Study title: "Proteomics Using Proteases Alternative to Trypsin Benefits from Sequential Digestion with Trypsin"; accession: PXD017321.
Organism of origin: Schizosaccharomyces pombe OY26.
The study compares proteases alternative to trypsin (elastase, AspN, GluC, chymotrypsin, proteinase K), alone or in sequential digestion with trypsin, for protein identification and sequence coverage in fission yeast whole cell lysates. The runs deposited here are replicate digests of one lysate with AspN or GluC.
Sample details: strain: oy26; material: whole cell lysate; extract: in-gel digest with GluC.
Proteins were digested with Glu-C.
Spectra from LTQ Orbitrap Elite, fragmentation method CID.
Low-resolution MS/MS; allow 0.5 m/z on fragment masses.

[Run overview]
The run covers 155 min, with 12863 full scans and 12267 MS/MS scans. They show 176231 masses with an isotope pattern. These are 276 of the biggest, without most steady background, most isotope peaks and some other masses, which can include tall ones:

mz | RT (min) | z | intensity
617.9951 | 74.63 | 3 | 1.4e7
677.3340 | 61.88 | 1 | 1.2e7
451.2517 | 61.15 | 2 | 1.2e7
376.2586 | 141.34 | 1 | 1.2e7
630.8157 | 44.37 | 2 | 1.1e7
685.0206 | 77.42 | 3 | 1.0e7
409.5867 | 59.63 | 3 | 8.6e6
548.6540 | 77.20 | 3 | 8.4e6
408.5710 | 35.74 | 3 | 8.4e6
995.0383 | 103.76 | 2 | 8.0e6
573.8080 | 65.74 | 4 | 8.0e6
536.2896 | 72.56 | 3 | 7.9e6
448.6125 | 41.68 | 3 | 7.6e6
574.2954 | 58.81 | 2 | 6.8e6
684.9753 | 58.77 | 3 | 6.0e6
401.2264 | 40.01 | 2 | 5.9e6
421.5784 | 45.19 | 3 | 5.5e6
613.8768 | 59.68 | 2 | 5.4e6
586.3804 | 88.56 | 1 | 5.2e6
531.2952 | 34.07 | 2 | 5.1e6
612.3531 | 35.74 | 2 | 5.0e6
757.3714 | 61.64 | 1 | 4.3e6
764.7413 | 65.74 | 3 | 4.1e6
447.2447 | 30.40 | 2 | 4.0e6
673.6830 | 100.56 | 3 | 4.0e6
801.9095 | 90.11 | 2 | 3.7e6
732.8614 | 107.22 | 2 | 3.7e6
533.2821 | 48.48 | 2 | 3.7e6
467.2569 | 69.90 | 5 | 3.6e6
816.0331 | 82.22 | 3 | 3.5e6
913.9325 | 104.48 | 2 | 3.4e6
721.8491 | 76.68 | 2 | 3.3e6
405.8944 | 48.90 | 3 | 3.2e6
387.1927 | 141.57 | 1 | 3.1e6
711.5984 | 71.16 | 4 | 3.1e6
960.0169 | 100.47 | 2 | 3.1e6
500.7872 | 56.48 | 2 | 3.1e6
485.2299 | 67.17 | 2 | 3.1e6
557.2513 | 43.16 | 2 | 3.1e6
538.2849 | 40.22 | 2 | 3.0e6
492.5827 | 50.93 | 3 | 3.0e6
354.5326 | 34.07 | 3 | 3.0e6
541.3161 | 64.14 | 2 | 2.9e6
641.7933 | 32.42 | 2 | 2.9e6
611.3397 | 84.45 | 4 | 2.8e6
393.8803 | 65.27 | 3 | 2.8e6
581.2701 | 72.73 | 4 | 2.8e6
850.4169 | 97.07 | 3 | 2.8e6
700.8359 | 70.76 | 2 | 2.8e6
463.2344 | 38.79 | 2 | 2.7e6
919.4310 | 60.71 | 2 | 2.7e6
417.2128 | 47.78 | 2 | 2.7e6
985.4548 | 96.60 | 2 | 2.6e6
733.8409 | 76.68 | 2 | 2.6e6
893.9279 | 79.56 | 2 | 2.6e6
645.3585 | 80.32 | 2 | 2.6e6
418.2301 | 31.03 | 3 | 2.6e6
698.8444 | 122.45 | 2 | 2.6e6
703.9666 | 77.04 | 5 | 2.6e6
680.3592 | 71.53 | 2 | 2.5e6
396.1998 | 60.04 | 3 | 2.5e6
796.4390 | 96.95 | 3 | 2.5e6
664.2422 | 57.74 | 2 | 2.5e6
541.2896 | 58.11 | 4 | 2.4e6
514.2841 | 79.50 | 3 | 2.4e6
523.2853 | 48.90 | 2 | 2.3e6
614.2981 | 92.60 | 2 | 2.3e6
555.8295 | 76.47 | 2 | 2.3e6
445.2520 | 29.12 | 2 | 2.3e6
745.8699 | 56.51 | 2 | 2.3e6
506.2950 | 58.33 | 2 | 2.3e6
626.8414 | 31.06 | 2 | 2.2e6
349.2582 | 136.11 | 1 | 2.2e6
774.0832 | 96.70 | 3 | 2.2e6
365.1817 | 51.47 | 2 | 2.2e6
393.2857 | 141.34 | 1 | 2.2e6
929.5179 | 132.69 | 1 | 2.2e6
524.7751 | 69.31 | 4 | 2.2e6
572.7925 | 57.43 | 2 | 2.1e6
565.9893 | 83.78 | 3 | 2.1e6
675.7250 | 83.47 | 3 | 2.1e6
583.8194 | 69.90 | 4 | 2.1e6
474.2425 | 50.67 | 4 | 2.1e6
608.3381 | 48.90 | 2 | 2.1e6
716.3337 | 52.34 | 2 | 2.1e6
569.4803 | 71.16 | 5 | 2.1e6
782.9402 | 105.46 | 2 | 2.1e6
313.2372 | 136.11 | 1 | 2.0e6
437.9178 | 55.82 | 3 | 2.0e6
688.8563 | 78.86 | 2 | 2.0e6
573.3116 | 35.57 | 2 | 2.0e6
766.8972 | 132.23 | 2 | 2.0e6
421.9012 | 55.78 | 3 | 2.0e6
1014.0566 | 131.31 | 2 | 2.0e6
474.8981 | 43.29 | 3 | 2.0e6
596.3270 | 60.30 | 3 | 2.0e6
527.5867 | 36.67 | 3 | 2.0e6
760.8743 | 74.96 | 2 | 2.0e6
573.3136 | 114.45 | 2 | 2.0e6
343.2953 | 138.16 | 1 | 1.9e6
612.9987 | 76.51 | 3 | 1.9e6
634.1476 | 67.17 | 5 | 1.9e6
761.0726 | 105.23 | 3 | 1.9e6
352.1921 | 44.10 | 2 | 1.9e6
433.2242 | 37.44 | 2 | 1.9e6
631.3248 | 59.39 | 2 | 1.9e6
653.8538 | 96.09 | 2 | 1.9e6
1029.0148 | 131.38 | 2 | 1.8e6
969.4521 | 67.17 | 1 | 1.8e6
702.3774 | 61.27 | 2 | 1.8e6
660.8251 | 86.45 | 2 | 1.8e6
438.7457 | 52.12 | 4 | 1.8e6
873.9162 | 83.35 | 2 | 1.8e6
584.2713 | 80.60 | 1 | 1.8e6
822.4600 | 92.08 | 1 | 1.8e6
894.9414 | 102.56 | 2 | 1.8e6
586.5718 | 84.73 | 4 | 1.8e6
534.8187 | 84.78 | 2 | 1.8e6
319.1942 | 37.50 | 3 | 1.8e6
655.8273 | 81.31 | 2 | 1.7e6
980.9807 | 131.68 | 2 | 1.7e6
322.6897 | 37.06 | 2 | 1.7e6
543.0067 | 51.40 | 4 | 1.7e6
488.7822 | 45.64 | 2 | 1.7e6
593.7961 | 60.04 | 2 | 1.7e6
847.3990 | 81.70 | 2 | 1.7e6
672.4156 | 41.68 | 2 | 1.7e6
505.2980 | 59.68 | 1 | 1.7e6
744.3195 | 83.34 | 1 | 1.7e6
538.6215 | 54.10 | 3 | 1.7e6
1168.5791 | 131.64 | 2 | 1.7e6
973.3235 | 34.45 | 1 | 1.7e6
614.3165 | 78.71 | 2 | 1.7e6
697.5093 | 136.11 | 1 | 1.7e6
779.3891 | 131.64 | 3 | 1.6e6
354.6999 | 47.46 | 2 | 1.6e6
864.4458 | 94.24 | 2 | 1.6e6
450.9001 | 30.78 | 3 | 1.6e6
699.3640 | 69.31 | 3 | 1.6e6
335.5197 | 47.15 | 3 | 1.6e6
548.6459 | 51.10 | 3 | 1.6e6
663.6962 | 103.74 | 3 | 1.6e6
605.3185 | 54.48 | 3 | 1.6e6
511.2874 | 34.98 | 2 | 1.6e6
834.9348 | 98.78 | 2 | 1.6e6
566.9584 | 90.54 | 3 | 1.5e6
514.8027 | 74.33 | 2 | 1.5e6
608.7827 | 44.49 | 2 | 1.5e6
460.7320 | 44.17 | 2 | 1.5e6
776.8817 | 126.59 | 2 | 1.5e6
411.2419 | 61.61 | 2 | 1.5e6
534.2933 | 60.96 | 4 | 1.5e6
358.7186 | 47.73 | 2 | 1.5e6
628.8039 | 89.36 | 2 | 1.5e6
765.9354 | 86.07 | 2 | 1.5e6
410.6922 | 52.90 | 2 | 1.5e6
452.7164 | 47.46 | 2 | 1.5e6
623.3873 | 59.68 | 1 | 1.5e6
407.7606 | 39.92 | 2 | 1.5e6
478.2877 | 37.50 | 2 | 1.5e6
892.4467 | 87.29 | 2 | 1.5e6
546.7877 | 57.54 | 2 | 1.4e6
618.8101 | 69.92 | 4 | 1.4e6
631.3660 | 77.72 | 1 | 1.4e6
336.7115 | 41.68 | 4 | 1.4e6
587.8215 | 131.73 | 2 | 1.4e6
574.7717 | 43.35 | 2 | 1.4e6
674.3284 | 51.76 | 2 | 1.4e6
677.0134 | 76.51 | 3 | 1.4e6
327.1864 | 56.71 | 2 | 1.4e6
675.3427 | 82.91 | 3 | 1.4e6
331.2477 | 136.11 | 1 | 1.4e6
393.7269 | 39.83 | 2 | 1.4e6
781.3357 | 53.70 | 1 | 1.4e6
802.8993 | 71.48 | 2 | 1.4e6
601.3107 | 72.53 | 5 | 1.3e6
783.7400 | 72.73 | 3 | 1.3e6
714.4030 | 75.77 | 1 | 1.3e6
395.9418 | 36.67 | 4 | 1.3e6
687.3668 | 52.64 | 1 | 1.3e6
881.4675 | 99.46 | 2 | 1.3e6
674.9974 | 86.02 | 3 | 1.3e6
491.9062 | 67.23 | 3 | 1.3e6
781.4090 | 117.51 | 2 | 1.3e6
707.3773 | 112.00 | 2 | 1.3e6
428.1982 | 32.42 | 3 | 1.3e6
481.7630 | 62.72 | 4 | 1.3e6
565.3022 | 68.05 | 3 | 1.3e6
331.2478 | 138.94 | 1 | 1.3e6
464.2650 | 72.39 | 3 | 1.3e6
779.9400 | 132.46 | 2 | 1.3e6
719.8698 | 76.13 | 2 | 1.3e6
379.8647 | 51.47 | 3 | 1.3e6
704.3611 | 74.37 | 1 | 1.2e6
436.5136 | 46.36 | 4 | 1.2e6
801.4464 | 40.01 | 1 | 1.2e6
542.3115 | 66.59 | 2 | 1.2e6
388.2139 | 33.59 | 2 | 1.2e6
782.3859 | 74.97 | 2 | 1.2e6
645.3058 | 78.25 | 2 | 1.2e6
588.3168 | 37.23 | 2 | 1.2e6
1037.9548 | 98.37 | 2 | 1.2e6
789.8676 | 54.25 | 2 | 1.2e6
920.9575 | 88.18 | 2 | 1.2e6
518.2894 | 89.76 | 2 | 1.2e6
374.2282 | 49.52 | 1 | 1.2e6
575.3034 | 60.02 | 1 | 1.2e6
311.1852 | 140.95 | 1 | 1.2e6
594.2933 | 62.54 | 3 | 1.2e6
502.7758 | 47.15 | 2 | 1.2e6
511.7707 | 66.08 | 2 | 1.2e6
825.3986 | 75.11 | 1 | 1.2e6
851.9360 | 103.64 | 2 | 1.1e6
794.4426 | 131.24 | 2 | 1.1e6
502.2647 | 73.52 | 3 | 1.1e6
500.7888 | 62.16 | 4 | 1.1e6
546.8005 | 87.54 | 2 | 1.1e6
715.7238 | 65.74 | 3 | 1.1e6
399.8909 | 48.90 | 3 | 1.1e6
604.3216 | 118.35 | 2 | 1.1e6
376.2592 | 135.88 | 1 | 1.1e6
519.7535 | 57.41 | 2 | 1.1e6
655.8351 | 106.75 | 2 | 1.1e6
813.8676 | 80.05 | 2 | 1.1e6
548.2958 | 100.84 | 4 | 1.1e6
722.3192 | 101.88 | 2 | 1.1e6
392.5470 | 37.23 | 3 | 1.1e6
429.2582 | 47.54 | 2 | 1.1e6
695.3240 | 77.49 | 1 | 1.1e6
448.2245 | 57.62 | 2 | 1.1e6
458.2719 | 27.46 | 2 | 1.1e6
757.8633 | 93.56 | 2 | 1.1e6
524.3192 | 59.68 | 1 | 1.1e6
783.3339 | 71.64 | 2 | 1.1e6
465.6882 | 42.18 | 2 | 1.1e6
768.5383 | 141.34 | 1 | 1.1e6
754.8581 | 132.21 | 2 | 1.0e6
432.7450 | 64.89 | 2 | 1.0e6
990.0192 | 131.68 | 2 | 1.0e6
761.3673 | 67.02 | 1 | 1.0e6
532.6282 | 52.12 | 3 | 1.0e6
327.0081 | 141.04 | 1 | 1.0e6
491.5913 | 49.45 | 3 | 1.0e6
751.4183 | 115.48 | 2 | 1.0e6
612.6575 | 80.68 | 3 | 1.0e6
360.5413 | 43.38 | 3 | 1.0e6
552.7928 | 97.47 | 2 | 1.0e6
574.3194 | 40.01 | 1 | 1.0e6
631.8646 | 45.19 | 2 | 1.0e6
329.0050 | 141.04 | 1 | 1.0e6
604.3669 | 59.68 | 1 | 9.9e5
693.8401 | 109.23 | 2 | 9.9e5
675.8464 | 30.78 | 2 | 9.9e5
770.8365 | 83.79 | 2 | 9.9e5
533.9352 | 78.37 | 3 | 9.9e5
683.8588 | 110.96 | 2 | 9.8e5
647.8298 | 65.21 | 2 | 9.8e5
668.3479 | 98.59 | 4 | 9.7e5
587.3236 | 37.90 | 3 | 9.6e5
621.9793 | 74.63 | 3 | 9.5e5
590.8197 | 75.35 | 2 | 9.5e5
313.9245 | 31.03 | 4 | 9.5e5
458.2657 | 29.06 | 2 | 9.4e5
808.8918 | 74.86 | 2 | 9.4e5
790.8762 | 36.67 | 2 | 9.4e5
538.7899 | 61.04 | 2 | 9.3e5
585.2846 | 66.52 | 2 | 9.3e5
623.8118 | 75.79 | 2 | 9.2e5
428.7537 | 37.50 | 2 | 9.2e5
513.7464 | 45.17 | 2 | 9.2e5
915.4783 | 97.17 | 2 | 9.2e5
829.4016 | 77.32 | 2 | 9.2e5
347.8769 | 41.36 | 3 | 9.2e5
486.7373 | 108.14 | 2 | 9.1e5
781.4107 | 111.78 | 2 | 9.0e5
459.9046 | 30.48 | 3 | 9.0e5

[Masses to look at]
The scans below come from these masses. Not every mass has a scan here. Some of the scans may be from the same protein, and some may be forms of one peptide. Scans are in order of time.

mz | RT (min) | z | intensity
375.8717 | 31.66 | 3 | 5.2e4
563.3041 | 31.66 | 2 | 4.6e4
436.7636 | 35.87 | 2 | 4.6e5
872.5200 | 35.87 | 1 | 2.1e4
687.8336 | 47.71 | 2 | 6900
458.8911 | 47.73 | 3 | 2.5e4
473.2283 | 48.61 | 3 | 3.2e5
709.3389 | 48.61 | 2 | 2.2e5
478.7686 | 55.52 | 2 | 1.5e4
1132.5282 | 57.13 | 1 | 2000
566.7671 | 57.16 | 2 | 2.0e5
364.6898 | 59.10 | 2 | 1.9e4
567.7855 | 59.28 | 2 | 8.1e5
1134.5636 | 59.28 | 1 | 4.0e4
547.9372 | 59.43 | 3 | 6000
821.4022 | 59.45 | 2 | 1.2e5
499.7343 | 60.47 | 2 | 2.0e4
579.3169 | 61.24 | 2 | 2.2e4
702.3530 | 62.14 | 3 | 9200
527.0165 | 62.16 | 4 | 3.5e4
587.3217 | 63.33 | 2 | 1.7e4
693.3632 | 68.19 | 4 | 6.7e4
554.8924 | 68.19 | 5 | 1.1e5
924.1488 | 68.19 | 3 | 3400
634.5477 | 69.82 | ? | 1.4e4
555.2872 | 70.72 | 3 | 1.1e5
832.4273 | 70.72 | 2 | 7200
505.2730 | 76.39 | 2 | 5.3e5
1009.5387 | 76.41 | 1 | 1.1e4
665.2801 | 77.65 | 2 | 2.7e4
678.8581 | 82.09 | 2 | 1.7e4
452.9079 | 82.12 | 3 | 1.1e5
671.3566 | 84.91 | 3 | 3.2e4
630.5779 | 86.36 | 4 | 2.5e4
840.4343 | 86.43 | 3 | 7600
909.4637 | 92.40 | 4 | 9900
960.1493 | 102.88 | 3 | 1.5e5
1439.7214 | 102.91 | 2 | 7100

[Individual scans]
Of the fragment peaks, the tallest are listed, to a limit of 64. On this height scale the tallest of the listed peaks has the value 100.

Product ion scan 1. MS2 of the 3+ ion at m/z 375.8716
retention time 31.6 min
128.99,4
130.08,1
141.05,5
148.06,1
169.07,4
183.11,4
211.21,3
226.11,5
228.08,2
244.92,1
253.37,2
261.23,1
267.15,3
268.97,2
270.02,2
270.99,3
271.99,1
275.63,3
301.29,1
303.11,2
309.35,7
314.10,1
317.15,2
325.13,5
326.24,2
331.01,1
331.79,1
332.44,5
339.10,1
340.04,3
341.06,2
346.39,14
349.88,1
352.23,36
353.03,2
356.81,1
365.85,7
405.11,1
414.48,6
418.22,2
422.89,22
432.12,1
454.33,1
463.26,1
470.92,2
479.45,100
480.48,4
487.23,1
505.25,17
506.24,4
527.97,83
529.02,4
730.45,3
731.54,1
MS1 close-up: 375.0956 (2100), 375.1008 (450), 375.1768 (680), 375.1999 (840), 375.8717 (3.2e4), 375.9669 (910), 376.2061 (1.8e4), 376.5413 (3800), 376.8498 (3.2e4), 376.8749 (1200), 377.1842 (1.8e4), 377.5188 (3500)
Ion assignments: y_4 505.25; y_5^2 +K 317.15; y_6 +P 730.45; y_6^2 365.85; y_7^2 +N 422.89; y_8^2 +L 479.45; y_9^2 +P 527.97; y_9^3 352.23; b_2 +AP 169.07; a_2 141.05; y_4 M+1 506.24; y_6 M+1 731.54
Match: APLNPKSNRE 99%
Protein: Actin (act1, P10989)

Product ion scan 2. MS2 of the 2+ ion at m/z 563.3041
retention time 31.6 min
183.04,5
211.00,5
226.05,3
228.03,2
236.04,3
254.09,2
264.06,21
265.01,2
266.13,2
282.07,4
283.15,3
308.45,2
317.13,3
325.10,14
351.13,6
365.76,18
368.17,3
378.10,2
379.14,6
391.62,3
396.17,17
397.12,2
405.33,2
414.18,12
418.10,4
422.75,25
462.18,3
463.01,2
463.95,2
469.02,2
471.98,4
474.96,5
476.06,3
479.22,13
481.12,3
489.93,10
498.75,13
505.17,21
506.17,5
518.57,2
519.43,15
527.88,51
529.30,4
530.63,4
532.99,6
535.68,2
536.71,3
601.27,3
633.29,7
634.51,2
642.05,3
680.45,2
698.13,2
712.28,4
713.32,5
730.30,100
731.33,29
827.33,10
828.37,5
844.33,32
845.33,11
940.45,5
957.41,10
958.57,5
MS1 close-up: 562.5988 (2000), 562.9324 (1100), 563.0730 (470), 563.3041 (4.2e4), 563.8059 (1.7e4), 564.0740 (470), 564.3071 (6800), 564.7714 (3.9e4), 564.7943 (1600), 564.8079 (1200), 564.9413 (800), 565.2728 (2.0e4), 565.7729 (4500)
The same neutral mass as scan 1, in a different charge state and at about the same time. The peaks in common include scan 1's y_4, y_5^2, y_6, y_6^2, y_7^2, y_8^2 and y_9^2.
Ion assignments: y_3 +NRE 418.10; y_4 +S 505.17; y_5 +K 633.29; y_5^2 317.13; y_6 +P 730.30; y_6^2 365.76; y_7 +N 844.33; y_7^2 422.75; y_8 +L 957.41; y_8^2 479.22; y_9^2 +P 527.88; b_3 +APL 282.07; b_4 +N 396.17; b_9^2 489.93; y_6-H2O 712.28; y_6-NH3 713.32; y_7-NH3 827.33; y_8-NH3 940.45; b_3-H2O 264.06; b_4-H2O 378.10; b_4-NH3 379.14; a_3 254.09; a_4 368.17; b_4 M+1 397.12; y_4 M+1 506.17; y_6 M+1 731.33; y_7-NH3 M+1 828.37; y_7 M+1 845.33; y_8 M+1 958.57
Match: APLNPKSNRE 99%
Protein: Actin (act1, P10989)

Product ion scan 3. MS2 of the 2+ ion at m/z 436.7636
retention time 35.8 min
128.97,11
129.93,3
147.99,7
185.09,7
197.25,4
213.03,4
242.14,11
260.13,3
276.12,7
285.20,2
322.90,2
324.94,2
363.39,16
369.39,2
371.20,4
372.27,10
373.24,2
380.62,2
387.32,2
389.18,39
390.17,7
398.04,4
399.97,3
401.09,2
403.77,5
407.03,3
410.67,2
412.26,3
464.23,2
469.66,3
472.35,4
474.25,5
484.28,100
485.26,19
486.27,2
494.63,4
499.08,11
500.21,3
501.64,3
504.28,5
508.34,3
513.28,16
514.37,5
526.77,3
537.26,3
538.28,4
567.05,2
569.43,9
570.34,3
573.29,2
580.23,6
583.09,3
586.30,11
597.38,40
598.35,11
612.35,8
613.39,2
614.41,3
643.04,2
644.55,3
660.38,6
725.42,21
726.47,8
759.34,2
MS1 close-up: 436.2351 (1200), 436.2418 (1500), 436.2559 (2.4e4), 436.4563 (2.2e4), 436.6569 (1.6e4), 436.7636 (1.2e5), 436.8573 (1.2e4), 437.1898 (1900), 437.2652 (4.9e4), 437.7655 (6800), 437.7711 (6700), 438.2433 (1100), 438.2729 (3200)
Ion assignments: y_1 +E 147.99; y_2 +K 276.12; y_3 +I 389.18; y_4 +D 504.28; y_5 +R 660.38; y_6 +V 759.34; b_4 484.28; b_5 +I 597.38; b_6 +K 725.42; b_6^2 363.39; y_3-NH3 372.27; a_2 185.09; y_3-NH3 M+1 373.24; y_3 M+1 390.17; b_4 M+1 485.26; b_5 M+1 598.35; b_6 M+1 726.47
Match: IVRDIKE 99%
Protein: Actin (act1, P10989)

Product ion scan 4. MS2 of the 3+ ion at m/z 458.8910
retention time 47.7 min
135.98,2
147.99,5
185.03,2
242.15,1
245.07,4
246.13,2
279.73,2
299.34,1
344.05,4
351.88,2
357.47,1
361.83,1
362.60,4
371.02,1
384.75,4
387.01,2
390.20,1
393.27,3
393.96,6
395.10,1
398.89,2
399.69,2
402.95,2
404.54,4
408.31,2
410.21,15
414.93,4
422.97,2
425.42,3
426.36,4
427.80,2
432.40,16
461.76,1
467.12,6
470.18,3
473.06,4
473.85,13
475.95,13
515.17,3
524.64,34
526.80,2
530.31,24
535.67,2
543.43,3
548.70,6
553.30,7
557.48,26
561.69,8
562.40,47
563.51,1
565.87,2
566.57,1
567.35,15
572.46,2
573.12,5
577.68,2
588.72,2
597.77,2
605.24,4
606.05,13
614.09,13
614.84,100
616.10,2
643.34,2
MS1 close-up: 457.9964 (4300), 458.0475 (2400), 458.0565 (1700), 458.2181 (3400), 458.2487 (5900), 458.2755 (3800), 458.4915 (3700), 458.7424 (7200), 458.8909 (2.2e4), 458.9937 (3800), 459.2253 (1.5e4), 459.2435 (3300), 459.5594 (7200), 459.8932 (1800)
Ion assignments: y_1 +E 147.99; y_8^2 567.35; b_7^2 475.95; b_8^2 +Y 557.48; b_9^2 +N 614.09; b_3-H2O or b_9^3 410.21
Match: KIWHHTFYNE 85%
Protein: Actin (act1, P10989)

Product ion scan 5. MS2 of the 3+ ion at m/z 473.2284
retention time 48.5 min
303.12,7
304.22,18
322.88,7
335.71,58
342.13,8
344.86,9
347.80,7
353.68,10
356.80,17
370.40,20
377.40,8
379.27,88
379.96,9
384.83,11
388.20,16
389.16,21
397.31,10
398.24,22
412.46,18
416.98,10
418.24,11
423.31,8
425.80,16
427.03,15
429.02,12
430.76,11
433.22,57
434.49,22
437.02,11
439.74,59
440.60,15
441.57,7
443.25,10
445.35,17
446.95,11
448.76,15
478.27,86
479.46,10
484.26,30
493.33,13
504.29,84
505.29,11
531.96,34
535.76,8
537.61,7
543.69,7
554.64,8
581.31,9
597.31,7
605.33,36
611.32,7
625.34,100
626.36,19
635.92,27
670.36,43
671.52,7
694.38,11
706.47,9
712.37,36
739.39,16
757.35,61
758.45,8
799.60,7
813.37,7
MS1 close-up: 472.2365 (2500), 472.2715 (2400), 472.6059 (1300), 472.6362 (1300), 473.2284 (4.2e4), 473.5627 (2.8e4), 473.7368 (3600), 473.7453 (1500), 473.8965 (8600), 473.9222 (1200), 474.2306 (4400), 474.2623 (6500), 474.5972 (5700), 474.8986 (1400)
Ion assignments: y_2 +RE 304.22; y_3 +E 433.22; y_4 +A 504.29; y_5 +T 605.33; y_5^2 303.12; y_6^2 +T 353.68; y_7^2 +S 397.31; b_4 478.27; b_5 +F 625.34; b_6 +S 712.37; b_6^2 356.80; b_7 +T 813.37; b_9^2 +TA 493.33; b_11^2 +ER 635.92; b_6-H2O 694.38; b_6-H2O^2 347.80; a_5 597.31; b_4 M+1 479.46; y_4 M+1 505.29; b_5 M+1 626.36
Match: RGYTFSTTAERE 99%
Protein: Actin (act1, P10989)

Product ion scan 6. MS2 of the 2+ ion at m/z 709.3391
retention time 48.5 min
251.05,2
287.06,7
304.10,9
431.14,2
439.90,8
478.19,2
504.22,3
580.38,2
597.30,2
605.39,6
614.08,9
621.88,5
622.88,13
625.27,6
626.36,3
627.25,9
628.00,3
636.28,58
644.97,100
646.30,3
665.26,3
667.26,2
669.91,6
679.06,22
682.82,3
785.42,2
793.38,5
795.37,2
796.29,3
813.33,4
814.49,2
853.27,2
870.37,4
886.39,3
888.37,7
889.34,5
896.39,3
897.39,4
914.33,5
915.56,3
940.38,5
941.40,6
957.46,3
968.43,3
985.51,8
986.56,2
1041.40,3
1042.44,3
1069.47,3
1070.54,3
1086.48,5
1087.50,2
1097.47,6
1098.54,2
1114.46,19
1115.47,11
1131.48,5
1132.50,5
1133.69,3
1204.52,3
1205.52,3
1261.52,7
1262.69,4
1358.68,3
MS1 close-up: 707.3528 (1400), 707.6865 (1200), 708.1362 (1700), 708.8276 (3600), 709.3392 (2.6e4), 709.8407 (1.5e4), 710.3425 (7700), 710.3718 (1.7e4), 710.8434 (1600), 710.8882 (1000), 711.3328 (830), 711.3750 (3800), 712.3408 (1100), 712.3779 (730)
Same neutral mass as scan 5, in a different charge state and at about the same time. Shared peaks include that scan's b_4, b_5, b_7, b_11^2, y_2, y_4 and y_5.
Ion assignments: y_2 +RE 304.10; y_4 +AE 504.22; y_5 +T 605.39; y_7 +ST 793.38; y_8 +F 940.38; y_9 +T 1041.40; y_10 +Y 1204.52; y_11 +G 1261.52; b_4 478.19; b_5 +F 625.27; b_7 +ST 813.33; b_8 +T 914.33; b_9 +A 985.51; b_10 +E 1114.46; b_11^2 +R 636.28; y_2-NH3 287.06; b_7-H2O 795.37; b_7-NH3 796.29; b_8-H2O 896.39; b_8-NH3 897.39; b_9-NH3 968.43; b_10-NH3 1097.47; a_5 597.30; a_8 886.39; a_9 957.46; a_10 1086.48; b_11-NH3^2 or b_11-H2O^2 627.25; b_5 M+1 626.36; b_7 M+1 814.49; b_9 M+1 986.56; y_9 M+1 1042.44; b_10-NH3 M+1 1098.54; b_10 M+1 1115.47; y_11 M+1 1262.69
Match: RGYTFSTTAERE 99%
Protein: Actin (act1, P10989)

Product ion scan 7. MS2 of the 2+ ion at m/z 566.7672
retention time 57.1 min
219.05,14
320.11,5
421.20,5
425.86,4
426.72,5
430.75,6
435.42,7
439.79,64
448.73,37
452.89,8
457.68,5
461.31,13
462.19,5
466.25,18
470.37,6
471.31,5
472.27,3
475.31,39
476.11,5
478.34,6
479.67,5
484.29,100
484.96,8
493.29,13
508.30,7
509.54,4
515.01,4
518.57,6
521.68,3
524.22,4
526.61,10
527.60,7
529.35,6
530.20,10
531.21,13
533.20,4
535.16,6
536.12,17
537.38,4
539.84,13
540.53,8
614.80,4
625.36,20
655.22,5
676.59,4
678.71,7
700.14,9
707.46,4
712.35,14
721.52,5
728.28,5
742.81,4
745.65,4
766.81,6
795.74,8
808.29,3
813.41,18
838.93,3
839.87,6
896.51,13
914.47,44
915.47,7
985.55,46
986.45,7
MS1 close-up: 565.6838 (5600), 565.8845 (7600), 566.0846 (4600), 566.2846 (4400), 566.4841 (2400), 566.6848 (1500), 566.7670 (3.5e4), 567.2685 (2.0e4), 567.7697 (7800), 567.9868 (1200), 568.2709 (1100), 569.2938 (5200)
Relative to scan 5, this peptide measures about 285.14 Da lighter. The peaks in common include scan 5's b_4, b_5, b_6, b_7 and b_9^2. Moved by the same mass: scan 5's y_4 to 219.05 (y_2 here), y_5 to 320.11 (y_3 here).
Ion assignments: y_2 +AE 219.05; y_3 +T 320.11; y_4 +T 421.20; y_5 +S 508.30; b_4 478.34; b_5 +F 625.36; b_6 +S 712.35; b_7 +T 813.41; b_8 +T 914.47; b_9 +A 985.55; b_9^2 493.29; b_4-NH3 461.31; b_8-H2O 896.51; b_4-NH3 M+1 462.19; b_8 M+1 915.47; b_9 M+1 986.45
Match: RGYTFSTTAE 99%
Protein: Actin (act1, P10989)

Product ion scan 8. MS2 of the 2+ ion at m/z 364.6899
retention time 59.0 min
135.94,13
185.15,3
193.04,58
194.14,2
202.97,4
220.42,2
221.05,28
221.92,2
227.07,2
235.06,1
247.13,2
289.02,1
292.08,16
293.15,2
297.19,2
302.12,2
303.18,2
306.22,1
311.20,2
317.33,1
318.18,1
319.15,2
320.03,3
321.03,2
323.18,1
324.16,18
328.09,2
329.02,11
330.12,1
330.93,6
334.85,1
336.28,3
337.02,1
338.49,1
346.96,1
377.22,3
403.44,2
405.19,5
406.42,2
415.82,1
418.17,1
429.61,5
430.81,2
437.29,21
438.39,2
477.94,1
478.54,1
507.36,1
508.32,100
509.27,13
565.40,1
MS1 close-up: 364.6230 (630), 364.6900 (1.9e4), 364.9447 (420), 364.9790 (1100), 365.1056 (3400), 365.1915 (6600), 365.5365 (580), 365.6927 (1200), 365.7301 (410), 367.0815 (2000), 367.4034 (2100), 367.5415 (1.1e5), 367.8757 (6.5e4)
Ion assignments: y_3 +PHA 324.16; y_4 +L 437.29; y_5 +A 508.32; y_6^2 +Y 336.28; b_2 +GY 221.05; b_3 +A 292.08; b_4 +L 405.19; a_2 193.04; a_4 377.22; imm(Y) 135.94; y_4 M+1 438.39; y_5 M+1 509.27
Match: GYALPHA 99%
Protein: Actin (act1, P10989)

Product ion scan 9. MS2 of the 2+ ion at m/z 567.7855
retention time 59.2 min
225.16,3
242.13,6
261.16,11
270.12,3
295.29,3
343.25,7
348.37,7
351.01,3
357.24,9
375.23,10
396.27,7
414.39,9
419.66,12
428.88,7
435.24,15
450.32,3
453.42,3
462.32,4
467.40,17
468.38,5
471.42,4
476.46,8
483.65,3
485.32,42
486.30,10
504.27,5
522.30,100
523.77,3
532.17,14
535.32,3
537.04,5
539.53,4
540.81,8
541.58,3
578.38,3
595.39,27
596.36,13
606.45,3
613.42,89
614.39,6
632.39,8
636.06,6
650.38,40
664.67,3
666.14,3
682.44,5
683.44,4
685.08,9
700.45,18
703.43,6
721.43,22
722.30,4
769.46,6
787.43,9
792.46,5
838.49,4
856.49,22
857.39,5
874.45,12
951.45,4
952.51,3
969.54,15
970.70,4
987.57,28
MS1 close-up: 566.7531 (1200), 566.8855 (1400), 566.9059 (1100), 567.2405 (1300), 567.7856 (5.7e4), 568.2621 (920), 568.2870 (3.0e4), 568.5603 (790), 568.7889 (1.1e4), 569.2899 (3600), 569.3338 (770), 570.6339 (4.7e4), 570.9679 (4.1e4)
Ion assignments: y_2 +LE 261.16; y_3 +S 348.37; y_4 +S 435.24; y_5 +S 522.30; y_6 +Q 650.38; y_7 +A 721.43; y_8 +A 792.46; b_2 +LQ 242.13; b_3 +T 343.25; b_4 +A 414.39; b_5 +A 485.32; b_6 +Q 613.42; b_7 +S 700.45; b_8 +S 787.43; b_9 +S 874.45; b_10 +L 987.57; y_5-H2O 504.27; y_6-H2O 632.39; y_7-H2O 703.43; b_2-NH3 225.16; b_4-H2O 396.27; b_5-H2O 467.40; b_6-H2O 595.39; b_7-H2O 682.44; b_8-H2O 769.46; b_9-H2O 856.49; b_10-H2O 969.54; b_5 M+1 486.30; b_6 M+1 614.39; y_7 M+1 722.30; b_10-H2O M+1 970.70
Match: LQTAAQSSSLE 99%
Protein: Actin (act1, P10989)

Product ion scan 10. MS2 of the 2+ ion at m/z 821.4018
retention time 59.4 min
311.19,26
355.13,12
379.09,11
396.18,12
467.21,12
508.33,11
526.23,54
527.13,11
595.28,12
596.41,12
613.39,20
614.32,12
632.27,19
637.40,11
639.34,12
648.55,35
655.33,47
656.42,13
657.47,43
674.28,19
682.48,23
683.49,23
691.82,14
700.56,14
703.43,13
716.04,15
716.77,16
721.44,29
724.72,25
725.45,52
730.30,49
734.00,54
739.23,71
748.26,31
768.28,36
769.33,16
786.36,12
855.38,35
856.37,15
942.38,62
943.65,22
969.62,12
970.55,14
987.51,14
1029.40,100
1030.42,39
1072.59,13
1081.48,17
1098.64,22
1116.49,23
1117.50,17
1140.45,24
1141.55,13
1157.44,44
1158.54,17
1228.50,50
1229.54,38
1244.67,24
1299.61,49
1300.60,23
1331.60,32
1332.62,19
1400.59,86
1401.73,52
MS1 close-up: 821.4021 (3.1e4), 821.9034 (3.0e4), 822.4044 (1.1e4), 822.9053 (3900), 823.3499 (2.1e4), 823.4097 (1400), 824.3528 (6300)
Relative to scan 9, the neutral mass is about 507.23 Da heavier. Recurring here: that scan's b_6 and b_10. Shifted by that mass: that scan's y_2 to 768.28 (y_6 here), y_3 to 855.38 (y_7 here), y_4 to 942.38 (y_8 here), y_5 to 1029.40 (y_9 here), y_6 to 1157.44 (y_10 here).
Ion assignments: y_2 +YE 311.19; y_4 +KS 526.23; y_5 +E 655.33; y_6 +L 768.28; y_7 +S 855.38; y_8 +S 942.38; y_9 +S 1029.40; y_10 +Q 1157.44; y_11 +A 1228.50; y_12 +A 1299.61; y_13 +T 1400.59; b_6 613.39; b_10 987.51; b_11 +E 1116.49; b_12 +K 1244.67; b_13 +S 1331.60; y_10-NH3 1140.45; b_4-H2O 396.18; b_5-H2O 467.21; b_6-H2O 595.28; y_4 M+1 527.13; y_5 M+1 656.42; y_9 M+1 1030.42; b_11 M+1 1117.50; y_10-NH3 M+1 1141.55; y_10 M+1 1158.54; y_11 M+1 1229.54; y_12 M+1 1300.60; b_13 M+1 1332.62; y_13 M+1 1401.73
Match: LQTAAQSSSLEKSYE 99%
Protein: Actin (act1, P10989)

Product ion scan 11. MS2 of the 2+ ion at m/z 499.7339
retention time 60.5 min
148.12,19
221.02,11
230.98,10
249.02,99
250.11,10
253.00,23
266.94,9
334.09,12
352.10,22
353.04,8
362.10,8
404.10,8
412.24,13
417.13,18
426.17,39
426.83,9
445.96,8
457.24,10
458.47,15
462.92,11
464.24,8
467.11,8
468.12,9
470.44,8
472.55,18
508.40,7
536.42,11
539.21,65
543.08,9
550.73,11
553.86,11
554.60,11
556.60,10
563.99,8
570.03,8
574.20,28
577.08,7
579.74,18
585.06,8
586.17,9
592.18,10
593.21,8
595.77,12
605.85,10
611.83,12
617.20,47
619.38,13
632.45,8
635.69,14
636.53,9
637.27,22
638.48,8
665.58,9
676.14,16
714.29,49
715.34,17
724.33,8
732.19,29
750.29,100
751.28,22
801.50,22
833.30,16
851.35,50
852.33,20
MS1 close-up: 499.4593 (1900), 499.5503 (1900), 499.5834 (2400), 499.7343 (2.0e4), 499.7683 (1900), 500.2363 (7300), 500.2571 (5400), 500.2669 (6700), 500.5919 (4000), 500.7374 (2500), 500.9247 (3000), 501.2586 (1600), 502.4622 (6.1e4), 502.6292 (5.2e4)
Ion assignments: y_1 +E 148.12; y_2 +T 249.02; y_3 +L 362.10; b_2 +EH 266.94; b_5 +PC[+57.0215]L 637.27; b_6 +L 750.29; b_7 +T 851.35; y_4-H2O 457.24; b_7-H2O 833.30; b_7^2 or y_7-H2O^2 426.17; y_6 or b_6-H2O 732.19; b_6 M+1 751.28; b_7 M+1 852.33
Match: EHPC[+57.0215]LLTE 85%
Protein: Actin (act1, P10989)

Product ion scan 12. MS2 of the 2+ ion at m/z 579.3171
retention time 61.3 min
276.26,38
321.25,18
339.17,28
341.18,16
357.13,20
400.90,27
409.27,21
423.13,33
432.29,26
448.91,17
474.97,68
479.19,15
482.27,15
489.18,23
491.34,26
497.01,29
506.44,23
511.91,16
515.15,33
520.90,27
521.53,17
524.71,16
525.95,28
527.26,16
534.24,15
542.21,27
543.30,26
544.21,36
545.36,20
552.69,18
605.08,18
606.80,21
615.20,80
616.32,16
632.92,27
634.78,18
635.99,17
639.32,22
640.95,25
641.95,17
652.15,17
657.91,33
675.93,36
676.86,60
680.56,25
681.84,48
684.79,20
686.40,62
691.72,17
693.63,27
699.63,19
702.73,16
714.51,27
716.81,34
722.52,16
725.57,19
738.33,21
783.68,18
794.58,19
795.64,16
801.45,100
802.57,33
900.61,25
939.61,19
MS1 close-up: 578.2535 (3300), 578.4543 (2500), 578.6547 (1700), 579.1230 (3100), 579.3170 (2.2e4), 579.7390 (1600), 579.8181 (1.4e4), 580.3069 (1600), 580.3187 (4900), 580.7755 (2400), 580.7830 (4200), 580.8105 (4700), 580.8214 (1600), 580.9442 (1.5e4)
Ion assignments: none made
Match: no confident match

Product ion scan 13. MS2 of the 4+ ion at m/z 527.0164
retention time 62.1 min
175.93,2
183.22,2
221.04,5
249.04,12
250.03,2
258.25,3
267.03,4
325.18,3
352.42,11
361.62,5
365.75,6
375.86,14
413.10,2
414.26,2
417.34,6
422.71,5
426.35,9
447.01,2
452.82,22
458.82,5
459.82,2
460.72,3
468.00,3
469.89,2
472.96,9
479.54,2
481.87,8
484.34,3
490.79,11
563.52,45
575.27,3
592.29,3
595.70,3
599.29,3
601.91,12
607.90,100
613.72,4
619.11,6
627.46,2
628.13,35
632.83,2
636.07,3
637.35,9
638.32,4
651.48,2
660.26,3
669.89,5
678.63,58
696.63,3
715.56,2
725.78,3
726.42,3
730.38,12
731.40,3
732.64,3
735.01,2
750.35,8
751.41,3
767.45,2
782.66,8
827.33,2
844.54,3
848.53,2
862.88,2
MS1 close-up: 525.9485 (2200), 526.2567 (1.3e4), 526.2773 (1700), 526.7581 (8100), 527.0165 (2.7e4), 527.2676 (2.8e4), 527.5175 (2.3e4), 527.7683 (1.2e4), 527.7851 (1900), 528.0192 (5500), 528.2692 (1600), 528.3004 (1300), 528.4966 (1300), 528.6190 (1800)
Relative to scan 11, this peptide measures about 1106.58 Da heavier. Shared peaks include scan 11's b_2, b_5 and b_6.
Ion assignments: y_6 730.38; y_9^3 +PLN 352.42; y_10^2 +A 563.52; y_11^2 +E 628.13; y_12^2 +T 678.63; y_12^3 452.82; y_13^2 +L 735.01; b_2 +EH 267.03; b_5 +PC[+57.0215]L 637.35; b_6 +L 750.35; b_6^2 375.86; b_7^2 +T 426.35; b_8^2 +E 490.79; y_14-H2O^2 782.66; y_16-H2O^3 607.90; b_2-H2O 249.04; b_8-H2O^2 481.87; b_5 M+1 638.32; y_6 M+1 731.40; b_6 M+1 751.41
Match: EHPC[+57.0215]LLTEAPLNPKSNRE 99%
Protein: Actin (act1, P10989)

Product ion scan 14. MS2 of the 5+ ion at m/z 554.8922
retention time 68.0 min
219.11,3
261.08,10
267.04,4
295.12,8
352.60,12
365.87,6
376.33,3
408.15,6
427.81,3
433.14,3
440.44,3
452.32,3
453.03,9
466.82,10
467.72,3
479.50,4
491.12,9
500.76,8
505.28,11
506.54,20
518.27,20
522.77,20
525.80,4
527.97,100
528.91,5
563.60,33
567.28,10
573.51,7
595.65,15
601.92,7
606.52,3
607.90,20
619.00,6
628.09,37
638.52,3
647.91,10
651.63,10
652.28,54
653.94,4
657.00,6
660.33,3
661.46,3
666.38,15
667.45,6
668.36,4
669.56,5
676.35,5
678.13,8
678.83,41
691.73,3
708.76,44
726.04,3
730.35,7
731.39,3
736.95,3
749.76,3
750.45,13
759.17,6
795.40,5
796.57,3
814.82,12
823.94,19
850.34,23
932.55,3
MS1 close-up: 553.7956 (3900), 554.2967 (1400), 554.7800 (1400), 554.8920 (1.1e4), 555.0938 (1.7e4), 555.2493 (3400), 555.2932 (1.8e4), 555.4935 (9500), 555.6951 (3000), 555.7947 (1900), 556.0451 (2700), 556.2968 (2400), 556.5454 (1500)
Compared with scan 13, the neutral mass is about 665.39 Da heavier. Recurring here: scan 13's y_6, y_10^2, y_11^2 and y_12^2. Shifted by that mass, divided by the ion's charge: that scan's b_2 to 932.55 (b_8 here), b_6^2 to 708.76 (b_12^2 here).
Ion assignments: y_4 505.28; y_6 +PK 730.35; y_10^2 563.60; y_11^2 +E 628.09; y_12^2 +T 678.83; b_4 440.44; b_6 +PE 666.38; b_7 +E 795.40; b_8 +H 932.55; b_10^2 +PC[+57.0215] 595.65; b_11^2 +L 652.28; b_12^2 +L 708.76; b_8^2 or b_12-H2O^3 466.82; b_13^3 or b_9-H2O^2 506.54; y_9^2 or y_14^3 527.97; b_6 M+1 667.45; y_6 M+1 731.39
Match: LRVAPEEHPC[+57.0215]LLTEAPLNPKSNRE 99%
Protein: Actin (act1, P10989)

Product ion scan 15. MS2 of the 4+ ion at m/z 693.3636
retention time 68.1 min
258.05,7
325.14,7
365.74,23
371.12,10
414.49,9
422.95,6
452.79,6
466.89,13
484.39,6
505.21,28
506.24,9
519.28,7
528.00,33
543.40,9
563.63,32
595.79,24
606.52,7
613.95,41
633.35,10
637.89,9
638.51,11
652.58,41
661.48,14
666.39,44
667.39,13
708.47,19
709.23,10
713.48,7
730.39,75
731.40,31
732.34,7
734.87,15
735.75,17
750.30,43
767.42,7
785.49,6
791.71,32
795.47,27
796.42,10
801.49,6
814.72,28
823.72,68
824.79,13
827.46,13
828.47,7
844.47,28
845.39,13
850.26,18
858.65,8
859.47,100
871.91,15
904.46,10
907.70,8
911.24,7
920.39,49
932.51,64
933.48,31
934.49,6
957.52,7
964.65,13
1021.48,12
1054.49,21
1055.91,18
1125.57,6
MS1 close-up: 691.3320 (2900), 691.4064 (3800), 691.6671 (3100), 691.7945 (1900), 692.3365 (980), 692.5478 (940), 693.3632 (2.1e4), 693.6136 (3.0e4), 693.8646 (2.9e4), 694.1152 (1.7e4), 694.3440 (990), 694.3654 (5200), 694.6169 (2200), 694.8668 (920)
The same neutral mass as scan 14, in a different charge state and at about the same time. The peaks in common include scan 14's b_6, b_7, b_8, b_10^2, b_12^2, y_4 and y_6.
Ion assignments: y_4 505.21; y_5 +K 633.35; y_6 +P 730.39; y_6^2 365.74; y_7 +N 844.47; y_7^2 422.95; y_8 +L 957.52; y_9 +P 1054.49; y_10 +A 1125.57; y_12^3 +TE 452.79; y_13^2 +L 734.87; y_14^2 +L 791.71; y_15^2 +C[+57.0215] 871.91; y_16^2 +P 920.39; y_16^3 613.95; y_21^3 801.49; b_6 666.39; b_7 +E 795.47; b_8 +H 932.51; b_10^2 +PC[+57.0215] 595.79; b_12^2 +LL 708.47; b_14^2 +TE 823.72; b_16^2 +AP 907.70; b_18^2 +LN 1021.48; y_7-NH3 827.46; b_5-H2O 519.28; a_7 767.42; a_8 904.46; y_14^3 or y_9^2 528.00; y_4 M+1 506.24; b_6 M+1 667.39; y_6 M+1 731.40; b_7 M+1 796.42; y_7-NH3 M+1 828.47; y_7 M+1 845.39; b_8 M+1 933.48
Match: LRVAPEEHPC[+57.0215]LLTEAPLNPKSNRE 99%
Protein: Actin (act1, P10989)

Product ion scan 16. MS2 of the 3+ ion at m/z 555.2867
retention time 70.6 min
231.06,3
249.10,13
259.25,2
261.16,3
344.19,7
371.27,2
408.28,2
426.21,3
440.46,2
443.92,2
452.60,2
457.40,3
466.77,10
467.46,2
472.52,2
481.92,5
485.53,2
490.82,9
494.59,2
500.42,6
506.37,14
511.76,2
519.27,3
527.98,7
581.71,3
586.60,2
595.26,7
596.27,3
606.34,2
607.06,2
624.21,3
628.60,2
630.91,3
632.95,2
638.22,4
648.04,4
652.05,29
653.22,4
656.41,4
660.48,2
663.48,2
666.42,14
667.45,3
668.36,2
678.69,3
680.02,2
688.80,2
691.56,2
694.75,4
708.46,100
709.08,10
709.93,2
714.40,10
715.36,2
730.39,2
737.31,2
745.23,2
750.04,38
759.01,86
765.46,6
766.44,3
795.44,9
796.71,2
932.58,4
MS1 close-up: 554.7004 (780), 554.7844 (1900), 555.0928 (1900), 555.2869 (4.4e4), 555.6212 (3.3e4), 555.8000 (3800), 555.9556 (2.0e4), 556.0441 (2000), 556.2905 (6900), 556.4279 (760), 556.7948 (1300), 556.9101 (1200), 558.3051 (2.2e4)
Relative to scan 14, this peptide measures about 1106.59 Da lighter. Recurring here: that scan's b_4, b_6, b_7, b_8, b_10^2, b_11^2 and b_12^2.
Ion assignments: y_2 +TE 249.10; b_4 440.46; b_6 +PE 666.42; b_7 +E 795.44; b_8 +H 932.58; b_8^2 466.77; b_10^2 +PC[+57.0215] 595.26; b_11^2 +L 652.05; b_12^2 +L 708.46; b_13^2 +T 759.01; y_6-H2O 714.40; y_8-H2O^2 490.82; b_13-H2O^2 750.04; b_9-H2O^2 or b_13^3 506.37; b_6 M+1 667.45; y_6-H2O M+1 715.36
Match: LRVAPEEHPC[+57.0215]LLTE 99%
Protein: Actin (act1, P10989)

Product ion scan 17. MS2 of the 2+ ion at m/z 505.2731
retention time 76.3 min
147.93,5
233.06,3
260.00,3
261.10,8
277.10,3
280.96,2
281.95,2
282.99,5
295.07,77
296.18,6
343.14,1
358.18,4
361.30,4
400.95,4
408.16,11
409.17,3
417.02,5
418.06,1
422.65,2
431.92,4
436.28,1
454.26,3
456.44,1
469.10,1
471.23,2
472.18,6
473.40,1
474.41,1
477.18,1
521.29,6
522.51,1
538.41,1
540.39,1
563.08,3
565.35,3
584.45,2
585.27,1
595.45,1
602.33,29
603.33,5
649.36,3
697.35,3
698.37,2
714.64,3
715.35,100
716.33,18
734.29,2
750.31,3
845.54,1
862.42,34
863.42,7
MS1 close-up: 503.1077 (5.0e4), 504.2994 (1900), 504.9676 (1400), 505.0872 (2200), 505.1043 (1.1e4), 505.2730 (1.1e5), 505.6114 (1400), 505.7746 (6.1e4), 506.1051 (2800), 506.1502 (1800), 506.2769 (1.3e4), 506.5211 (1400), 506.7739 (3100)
Ion assignments: y_1 +E 147.93; y_2 +F 295.07; y_3 +I 408.16; y_4 +I 521.29; y_5 +Q 649.36; y_6 +T 750.31; b_2 +KM 260.00; b_5 +TQI 602.33; b_6 +I 715.35; b_7 +F 862.42; y_2-H2O 277.10; b_4-NH3 472.18; b_6-H2O 697.35; y_3 M+1 409.17; b_5 M+1 603.33; b_6 M+1 716.33
Match: KMTQIIFE 99%
Protein: Actin (act1, P10989)

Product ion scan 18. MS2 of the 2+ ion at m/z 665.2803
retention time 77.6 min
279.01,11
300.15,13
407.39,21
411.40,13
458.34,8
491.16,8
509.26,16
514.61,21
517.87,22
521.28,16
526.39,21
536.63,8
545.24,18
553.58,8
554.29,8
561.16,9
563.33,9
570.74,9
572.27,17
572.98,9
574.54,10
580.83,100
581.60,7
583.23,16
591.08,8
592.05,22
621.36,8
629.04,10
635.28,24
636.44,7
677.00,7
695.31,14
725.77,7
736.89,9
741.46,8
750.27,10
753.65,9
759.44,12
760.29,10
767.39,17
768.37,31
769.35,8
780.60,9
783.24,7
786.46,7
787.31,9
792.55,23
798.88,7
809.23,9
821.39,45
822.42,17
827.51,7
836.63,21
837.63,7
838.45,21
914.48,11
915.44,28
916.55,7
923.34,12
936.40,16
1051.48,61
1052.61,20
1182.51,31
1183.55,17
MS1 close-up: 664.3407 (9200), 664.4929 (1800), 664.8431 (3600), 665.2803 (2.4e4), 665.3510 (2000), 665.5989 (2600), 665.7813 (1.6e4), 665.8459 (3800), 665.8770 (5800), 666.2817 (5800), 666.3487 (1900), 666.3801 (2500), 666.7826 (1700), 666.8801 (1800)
Ion assignments: y_2 +ME 279.01; y_4 +DD 509.26; y_5 +W 695.31; y_6 +N 809.23; y_7 +N 923.34; b_4 407.39; b_5 +N 521.28; b_6 +N 635.28; b_7 +W 821.39; b_7^2 411.40; b_8 +D 936.40; b_9 +D 1051.48; b_9^2 526.39; b_10 +M 1182.51; y_4-H2O 491.16; b_6 M+1 636.44; b_7 M+1 822.42; b_9 M+1 1052.61; b_10 M+1 1183.55
Match: HGIVNNWDDME 99%
Protein: Actin (act1, P10989)

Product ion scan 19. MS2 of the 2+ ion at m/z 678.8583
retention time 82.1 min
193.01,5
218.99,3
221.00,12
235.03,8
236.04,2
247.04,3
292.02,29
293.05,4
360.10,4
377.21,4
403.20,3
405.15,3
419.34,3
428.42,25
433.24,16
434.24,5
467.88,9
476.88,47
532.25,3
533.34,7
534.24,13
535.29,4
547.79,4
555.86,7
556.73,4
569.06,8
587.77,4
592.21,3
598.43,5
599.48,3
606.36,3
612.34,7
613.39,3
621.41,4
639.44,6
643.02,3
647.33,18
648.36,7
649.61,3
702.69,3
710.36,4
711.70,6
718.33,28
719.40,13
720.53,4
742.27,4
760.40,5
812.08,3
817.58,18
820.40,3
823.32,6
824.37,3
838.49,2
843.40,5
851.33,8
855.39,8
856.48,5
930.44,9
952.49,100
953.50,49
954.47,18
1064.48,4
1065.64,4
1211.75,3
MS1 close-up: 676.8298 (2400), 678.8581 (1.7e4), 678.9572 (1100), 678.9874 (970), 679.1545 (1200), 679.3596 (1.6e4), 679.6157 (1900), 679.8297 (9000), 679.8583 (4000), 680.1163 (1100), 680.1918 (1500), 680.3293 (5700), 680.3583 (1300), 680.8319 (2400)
Compared with scan 8, this peptide measures about 628.34 Da heavier. Recurring here: scan 8's b_2, b_3 and b_4. Shifted by that mass: scan 8's y_3 to 952.49 (y_8 here).
Ion assignments: y_2 +LD 247.04; y_3 +R 403.20; y_4 +M 534.24; y_5 +I 647.33; y_6 +A 718.33; y_7 +H 855.39; y_7^2 428.42; y_8 +P 952.49; y_8^2 476.88; y_9^2 +L 533.34; b_2 +GY 221.00; b_3 +A 292.02; b_4 +L 405.15; b_7 +PHA 710.36; b_8 +I 823.32; b_9 +M 954.47; y_8-H2O^2 467.88; b_6-H2O 621.41; a_2 193.01; a_4 377.21; y_4 M+1 535.29; y_5 M+1 648.36; y_6 M+1 719.40; b_8 M+1 824.37; y_7 M+1 856.48; y_8 M+1 953.50
Match: GYALPHAIMRLD 99%
Protein: Actin (act1, P10989)

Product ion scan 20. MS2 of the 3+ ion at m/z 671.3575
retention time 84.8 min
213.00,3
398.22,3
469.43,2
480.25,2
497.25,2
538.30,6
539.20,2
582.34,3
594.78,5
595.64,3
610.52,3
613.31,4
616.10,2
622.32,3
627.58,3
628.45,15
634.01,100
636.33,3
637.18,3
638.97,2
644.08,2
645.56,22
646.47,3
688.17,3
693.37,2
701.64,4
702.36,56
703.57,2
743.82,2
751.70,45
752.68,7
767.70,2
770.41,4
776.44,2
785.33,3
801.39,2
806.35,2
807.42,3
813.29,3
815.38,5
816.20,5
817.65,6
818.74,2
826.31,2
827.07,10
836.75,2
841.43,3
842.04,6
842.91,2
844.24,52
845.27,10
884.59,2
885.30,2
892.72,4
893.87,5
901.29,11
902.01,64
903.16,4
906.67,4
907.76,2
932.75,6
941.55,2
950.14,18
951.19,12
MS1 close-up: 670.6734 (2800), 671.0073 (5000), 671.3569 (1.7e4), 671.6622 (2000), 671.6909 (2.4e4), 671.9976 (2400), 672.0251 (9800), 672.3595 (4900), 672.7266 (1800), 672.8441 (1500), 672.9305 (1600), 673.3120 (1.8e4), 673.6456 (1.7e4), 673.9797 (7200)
Ion assignments: y_10^2 594.78; y_11^2 +T 645.56; y_12^2 +I 702.36; y_13^2 +V 751.70; y_15^2 +GQ 844.24; y_16^2 +D 901.29; y_17^2 +P 950.14; y_17^3 634.01; b_16^2 884.59
Match: LPDGQVITIGNERFRAPE 99%
Protein: Actin (act1, P10989)

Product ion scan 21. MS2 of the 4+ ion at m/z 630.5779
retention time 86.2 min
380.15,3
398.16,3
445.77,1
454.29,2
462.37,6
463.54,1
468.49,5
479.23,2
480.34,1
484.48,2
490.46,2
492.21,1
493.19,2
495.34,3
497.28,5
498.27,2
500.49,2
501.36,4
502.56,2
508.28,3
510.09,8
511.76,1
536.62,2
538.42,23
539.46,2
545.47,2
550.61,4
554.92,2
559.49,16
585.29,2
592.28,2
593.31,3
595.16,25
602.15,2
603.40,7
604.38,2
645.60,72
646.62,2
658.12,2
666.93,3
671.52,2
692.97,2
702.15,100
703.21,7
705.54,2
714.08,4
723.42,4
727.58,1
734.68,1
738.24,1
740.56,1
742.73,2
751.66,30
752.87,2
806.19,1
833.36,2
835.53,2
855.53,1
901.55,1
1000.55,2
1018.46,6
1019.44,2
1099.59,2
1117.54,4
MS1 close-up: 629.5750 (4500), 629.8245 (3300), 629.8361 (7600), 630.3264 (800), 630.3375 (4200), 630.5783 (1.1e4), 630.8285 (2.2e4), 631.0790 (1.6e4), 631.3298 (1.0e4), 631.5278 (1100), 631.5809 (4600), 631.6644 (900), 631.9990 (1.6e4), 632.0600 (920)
Relative to scan 20, the neutral mass is about 507.23 Da heavier. The peaks in common include that scan's y_10^2, y_11^2 and y_12^2.
Ion assignments: y_9^2 538.42; y_10^2 +I 595.16; y_11^2 +T 645.60; y_12^2 +I 702.15; b_4 508.28; b_10 1117.54; b_10^2 559.49; y_4-H2O 454.29; b_10-H2O 1099.59; b_9^2 or y_8^2 510.09; y_13^2 or b_14^2 751.66
Match: KSYELPDGQVITIGNERFRAPE 99%
Protein: Actin (act1, P10989)

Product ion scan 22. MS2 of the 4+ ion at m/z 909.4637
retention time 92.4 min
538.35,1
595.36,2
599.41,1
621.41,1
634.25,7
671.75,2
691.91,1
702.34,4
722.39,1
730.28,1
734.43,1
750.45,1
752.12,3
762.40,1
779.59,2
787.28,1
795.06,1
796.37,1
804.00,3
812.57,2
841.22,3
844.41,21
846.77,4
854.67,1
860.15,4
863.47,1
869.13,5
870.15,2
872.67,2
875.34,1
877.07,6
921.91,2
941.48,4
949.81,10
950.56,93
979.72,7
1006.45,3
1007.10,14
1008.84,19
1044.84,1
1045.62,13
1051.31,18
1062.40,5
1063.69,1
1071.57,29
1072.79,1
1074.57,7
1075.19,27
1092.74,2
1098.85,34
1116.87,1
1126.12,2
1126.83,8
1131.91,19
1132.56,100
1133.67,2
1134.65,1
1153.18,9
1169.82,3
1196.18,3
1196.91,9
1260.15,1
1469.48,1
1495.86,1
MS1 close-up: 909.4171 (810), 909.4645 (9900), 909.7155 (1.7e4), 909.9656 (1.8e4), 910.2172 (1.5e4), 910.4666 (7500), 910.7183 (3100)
Ion assignments: y_15^2 844.41; y_17^2 +PD 949.81; y_21^2 1196.18; y_28^3 1051.31; y_31^3 +TAA 1131.91; b_15^2 812.57; b_16^2 +L 869.13; b_16-H2O^2 860.15
Match: LQTAAQSSSLEKSYELPDGQVITIGNERFRAPE 90%
Protein: Actin (act1, P10989)

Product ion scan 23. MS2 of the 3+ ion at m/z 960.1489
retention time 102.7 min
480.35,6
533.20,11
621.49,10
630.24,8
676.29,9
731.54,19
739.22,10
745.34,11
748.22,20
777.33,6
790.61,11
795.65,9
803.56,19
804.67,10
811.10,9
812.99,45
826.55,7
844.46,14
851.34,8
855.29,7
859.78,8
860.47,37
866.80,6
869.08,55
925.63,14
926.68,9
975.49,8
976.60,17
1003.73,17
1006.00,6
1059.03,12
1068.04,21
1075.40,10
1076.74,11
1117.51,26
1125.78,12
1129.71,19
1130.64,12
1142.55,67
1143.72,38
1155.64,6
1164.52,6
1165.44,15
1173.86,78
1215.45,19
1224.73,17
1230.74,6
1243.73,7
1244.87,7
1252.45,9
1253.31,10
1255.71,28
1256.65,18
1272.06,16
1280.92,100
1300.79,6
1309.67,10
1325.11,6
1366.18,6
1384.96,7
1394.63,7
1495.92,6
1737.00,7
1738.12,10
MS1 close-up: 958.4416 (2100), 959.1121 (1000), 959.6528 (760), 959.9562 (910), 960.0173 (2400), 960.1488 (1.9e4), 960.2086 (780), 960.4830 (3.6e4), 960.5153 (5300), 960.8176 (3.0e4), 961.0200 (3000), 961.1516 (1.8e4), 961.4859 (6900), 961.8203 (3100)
Ion assignments: y_5 533.20; y_7 +VI 745.34; y_11 1142.55; y_12 +L 1255.71; b_12 1244.87; b_14^2 +SY 748.22; b_16 +EL 1737.00; b_16^2 869.08; b_19^2 +PDG 1003.73; b_21^2 +QV 1117.51; b_22^2 +I 1173.86; b_24^2 +TI 1280.92; b_25^2 +G 1309.67; b_26^2 +N 1366.18; b_15-H2O^2 803.56; b_22-H2O^2 1164.52; y_11 M+1 1143.72; y_12 M+1 1256.65
Match: LQTAAQSSSLEKSYELPDGQVITIGNE 90%
Protein: Actin (act1, P10989)

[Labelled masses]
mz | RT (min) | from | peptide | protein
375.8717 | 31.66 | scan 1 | APLNPKSNRE | act1
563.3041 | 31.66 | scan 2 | APLNPKSNRE | act1
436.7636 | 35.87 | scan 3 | IVRDIKE | act1
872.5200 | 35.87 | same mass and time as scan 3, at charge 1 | IVRDIKE | act1
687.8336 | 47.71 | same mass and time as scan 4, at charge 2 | KIWHHTFYNE | act1
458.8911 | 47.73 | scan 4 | KIWHHTFYNE | act1
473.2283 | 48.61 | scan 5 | RGYTFSTTAERE | act1
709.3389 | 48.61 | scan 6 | RGYTFSTTAERE | act1
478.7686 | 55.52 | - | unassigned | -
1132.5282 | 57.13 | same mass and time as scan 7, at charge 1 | RGYTFSTTAE | act1
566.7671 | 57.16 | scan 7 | RGYTFSTTAE | act1
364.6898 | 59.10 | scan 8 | GYALPHA | act1
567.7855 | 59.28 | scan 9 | LQTAAQSSSLE | act1
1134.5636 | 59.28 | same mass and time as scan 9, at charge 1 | LQTAAQSSSLE | act1
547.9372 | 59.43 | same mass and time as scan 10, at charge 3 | LQTAAQSSSLEKSYE | act1
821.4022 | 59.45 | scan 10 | LQTAAQSSSLEKSYE | act1
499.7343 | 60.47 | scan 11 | EHPC[+57.0215]LLTE | act1
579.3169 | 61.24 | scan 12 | unassigned | -
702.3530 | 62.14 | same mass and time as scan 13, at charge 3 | EHPC[+57.0215]LLTEAPLNPKSNRE | act1
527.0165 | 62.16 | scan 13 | EHPC[+57.0215]LLTEAPLNPKSNRE | act1
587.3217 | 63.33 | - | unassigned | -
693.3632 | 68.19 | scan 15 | LRVAPEEHPC[+57.0215]LLTEAPLNPKSNRE | act1
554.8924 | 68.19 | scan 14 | LRVAPEEHPC[+57.0215]LLTEAPLNPKSNRE | act1
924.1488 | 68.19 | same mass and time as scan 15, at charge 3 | LRVAPEEHPC[+57.0215]LLTEAPLNPKSNRE | act1
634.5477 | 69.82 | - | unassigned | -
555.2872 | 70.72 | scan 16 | LRVAPEEHPC[+57.0215]LLTE | act1
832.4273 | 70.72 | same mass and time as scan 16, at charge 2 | LRVAPEEHPC[+57.0215]LLTE | act1
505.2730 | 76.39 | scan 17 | KMTQIIFE | act1
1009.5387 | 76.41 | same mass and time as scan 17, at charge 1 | KMTQIIFE | act1
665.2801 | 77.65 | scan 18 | HGIVNNWDDME | act1
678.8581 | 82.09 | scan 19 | GYALPHAIMRLD | act1
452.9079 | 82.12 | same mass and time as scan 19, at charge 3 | GYALPHAIMRLD | act1
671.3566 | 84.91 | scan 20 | LPDGQVITIGNERFRAPE | act1
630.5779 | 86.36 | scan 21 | KSYELPDGQVITIGNERFRAPE | act1
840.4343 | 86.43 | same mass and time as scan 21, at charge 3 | KSYELPDGQVITIGNERFRAPE | act1
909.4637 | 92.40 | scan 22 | LQTAAQSSSLEKSYELPDGQVITIGNERFRAPE | act1
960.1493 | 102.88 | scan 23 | LQTAAQSSSLEKSYELPDGQVITIGNE | act1
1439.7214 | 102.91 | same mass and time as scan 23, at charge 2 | LQTAAQSSSLEKSYELPDGQVITIGNE | act1

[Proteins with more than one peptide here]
- Scans 1, 2, 3, 4, 5, 6, 7, 8, 9, 10, 11, 13, 14, 15, 16, 17, 18, 19, 20, 21, 22 and 23: 19 peptides of Actin (act1, P10989). These scans cover residues 73-125, 168-179, 196-214 and 227-259 of its 375 residues.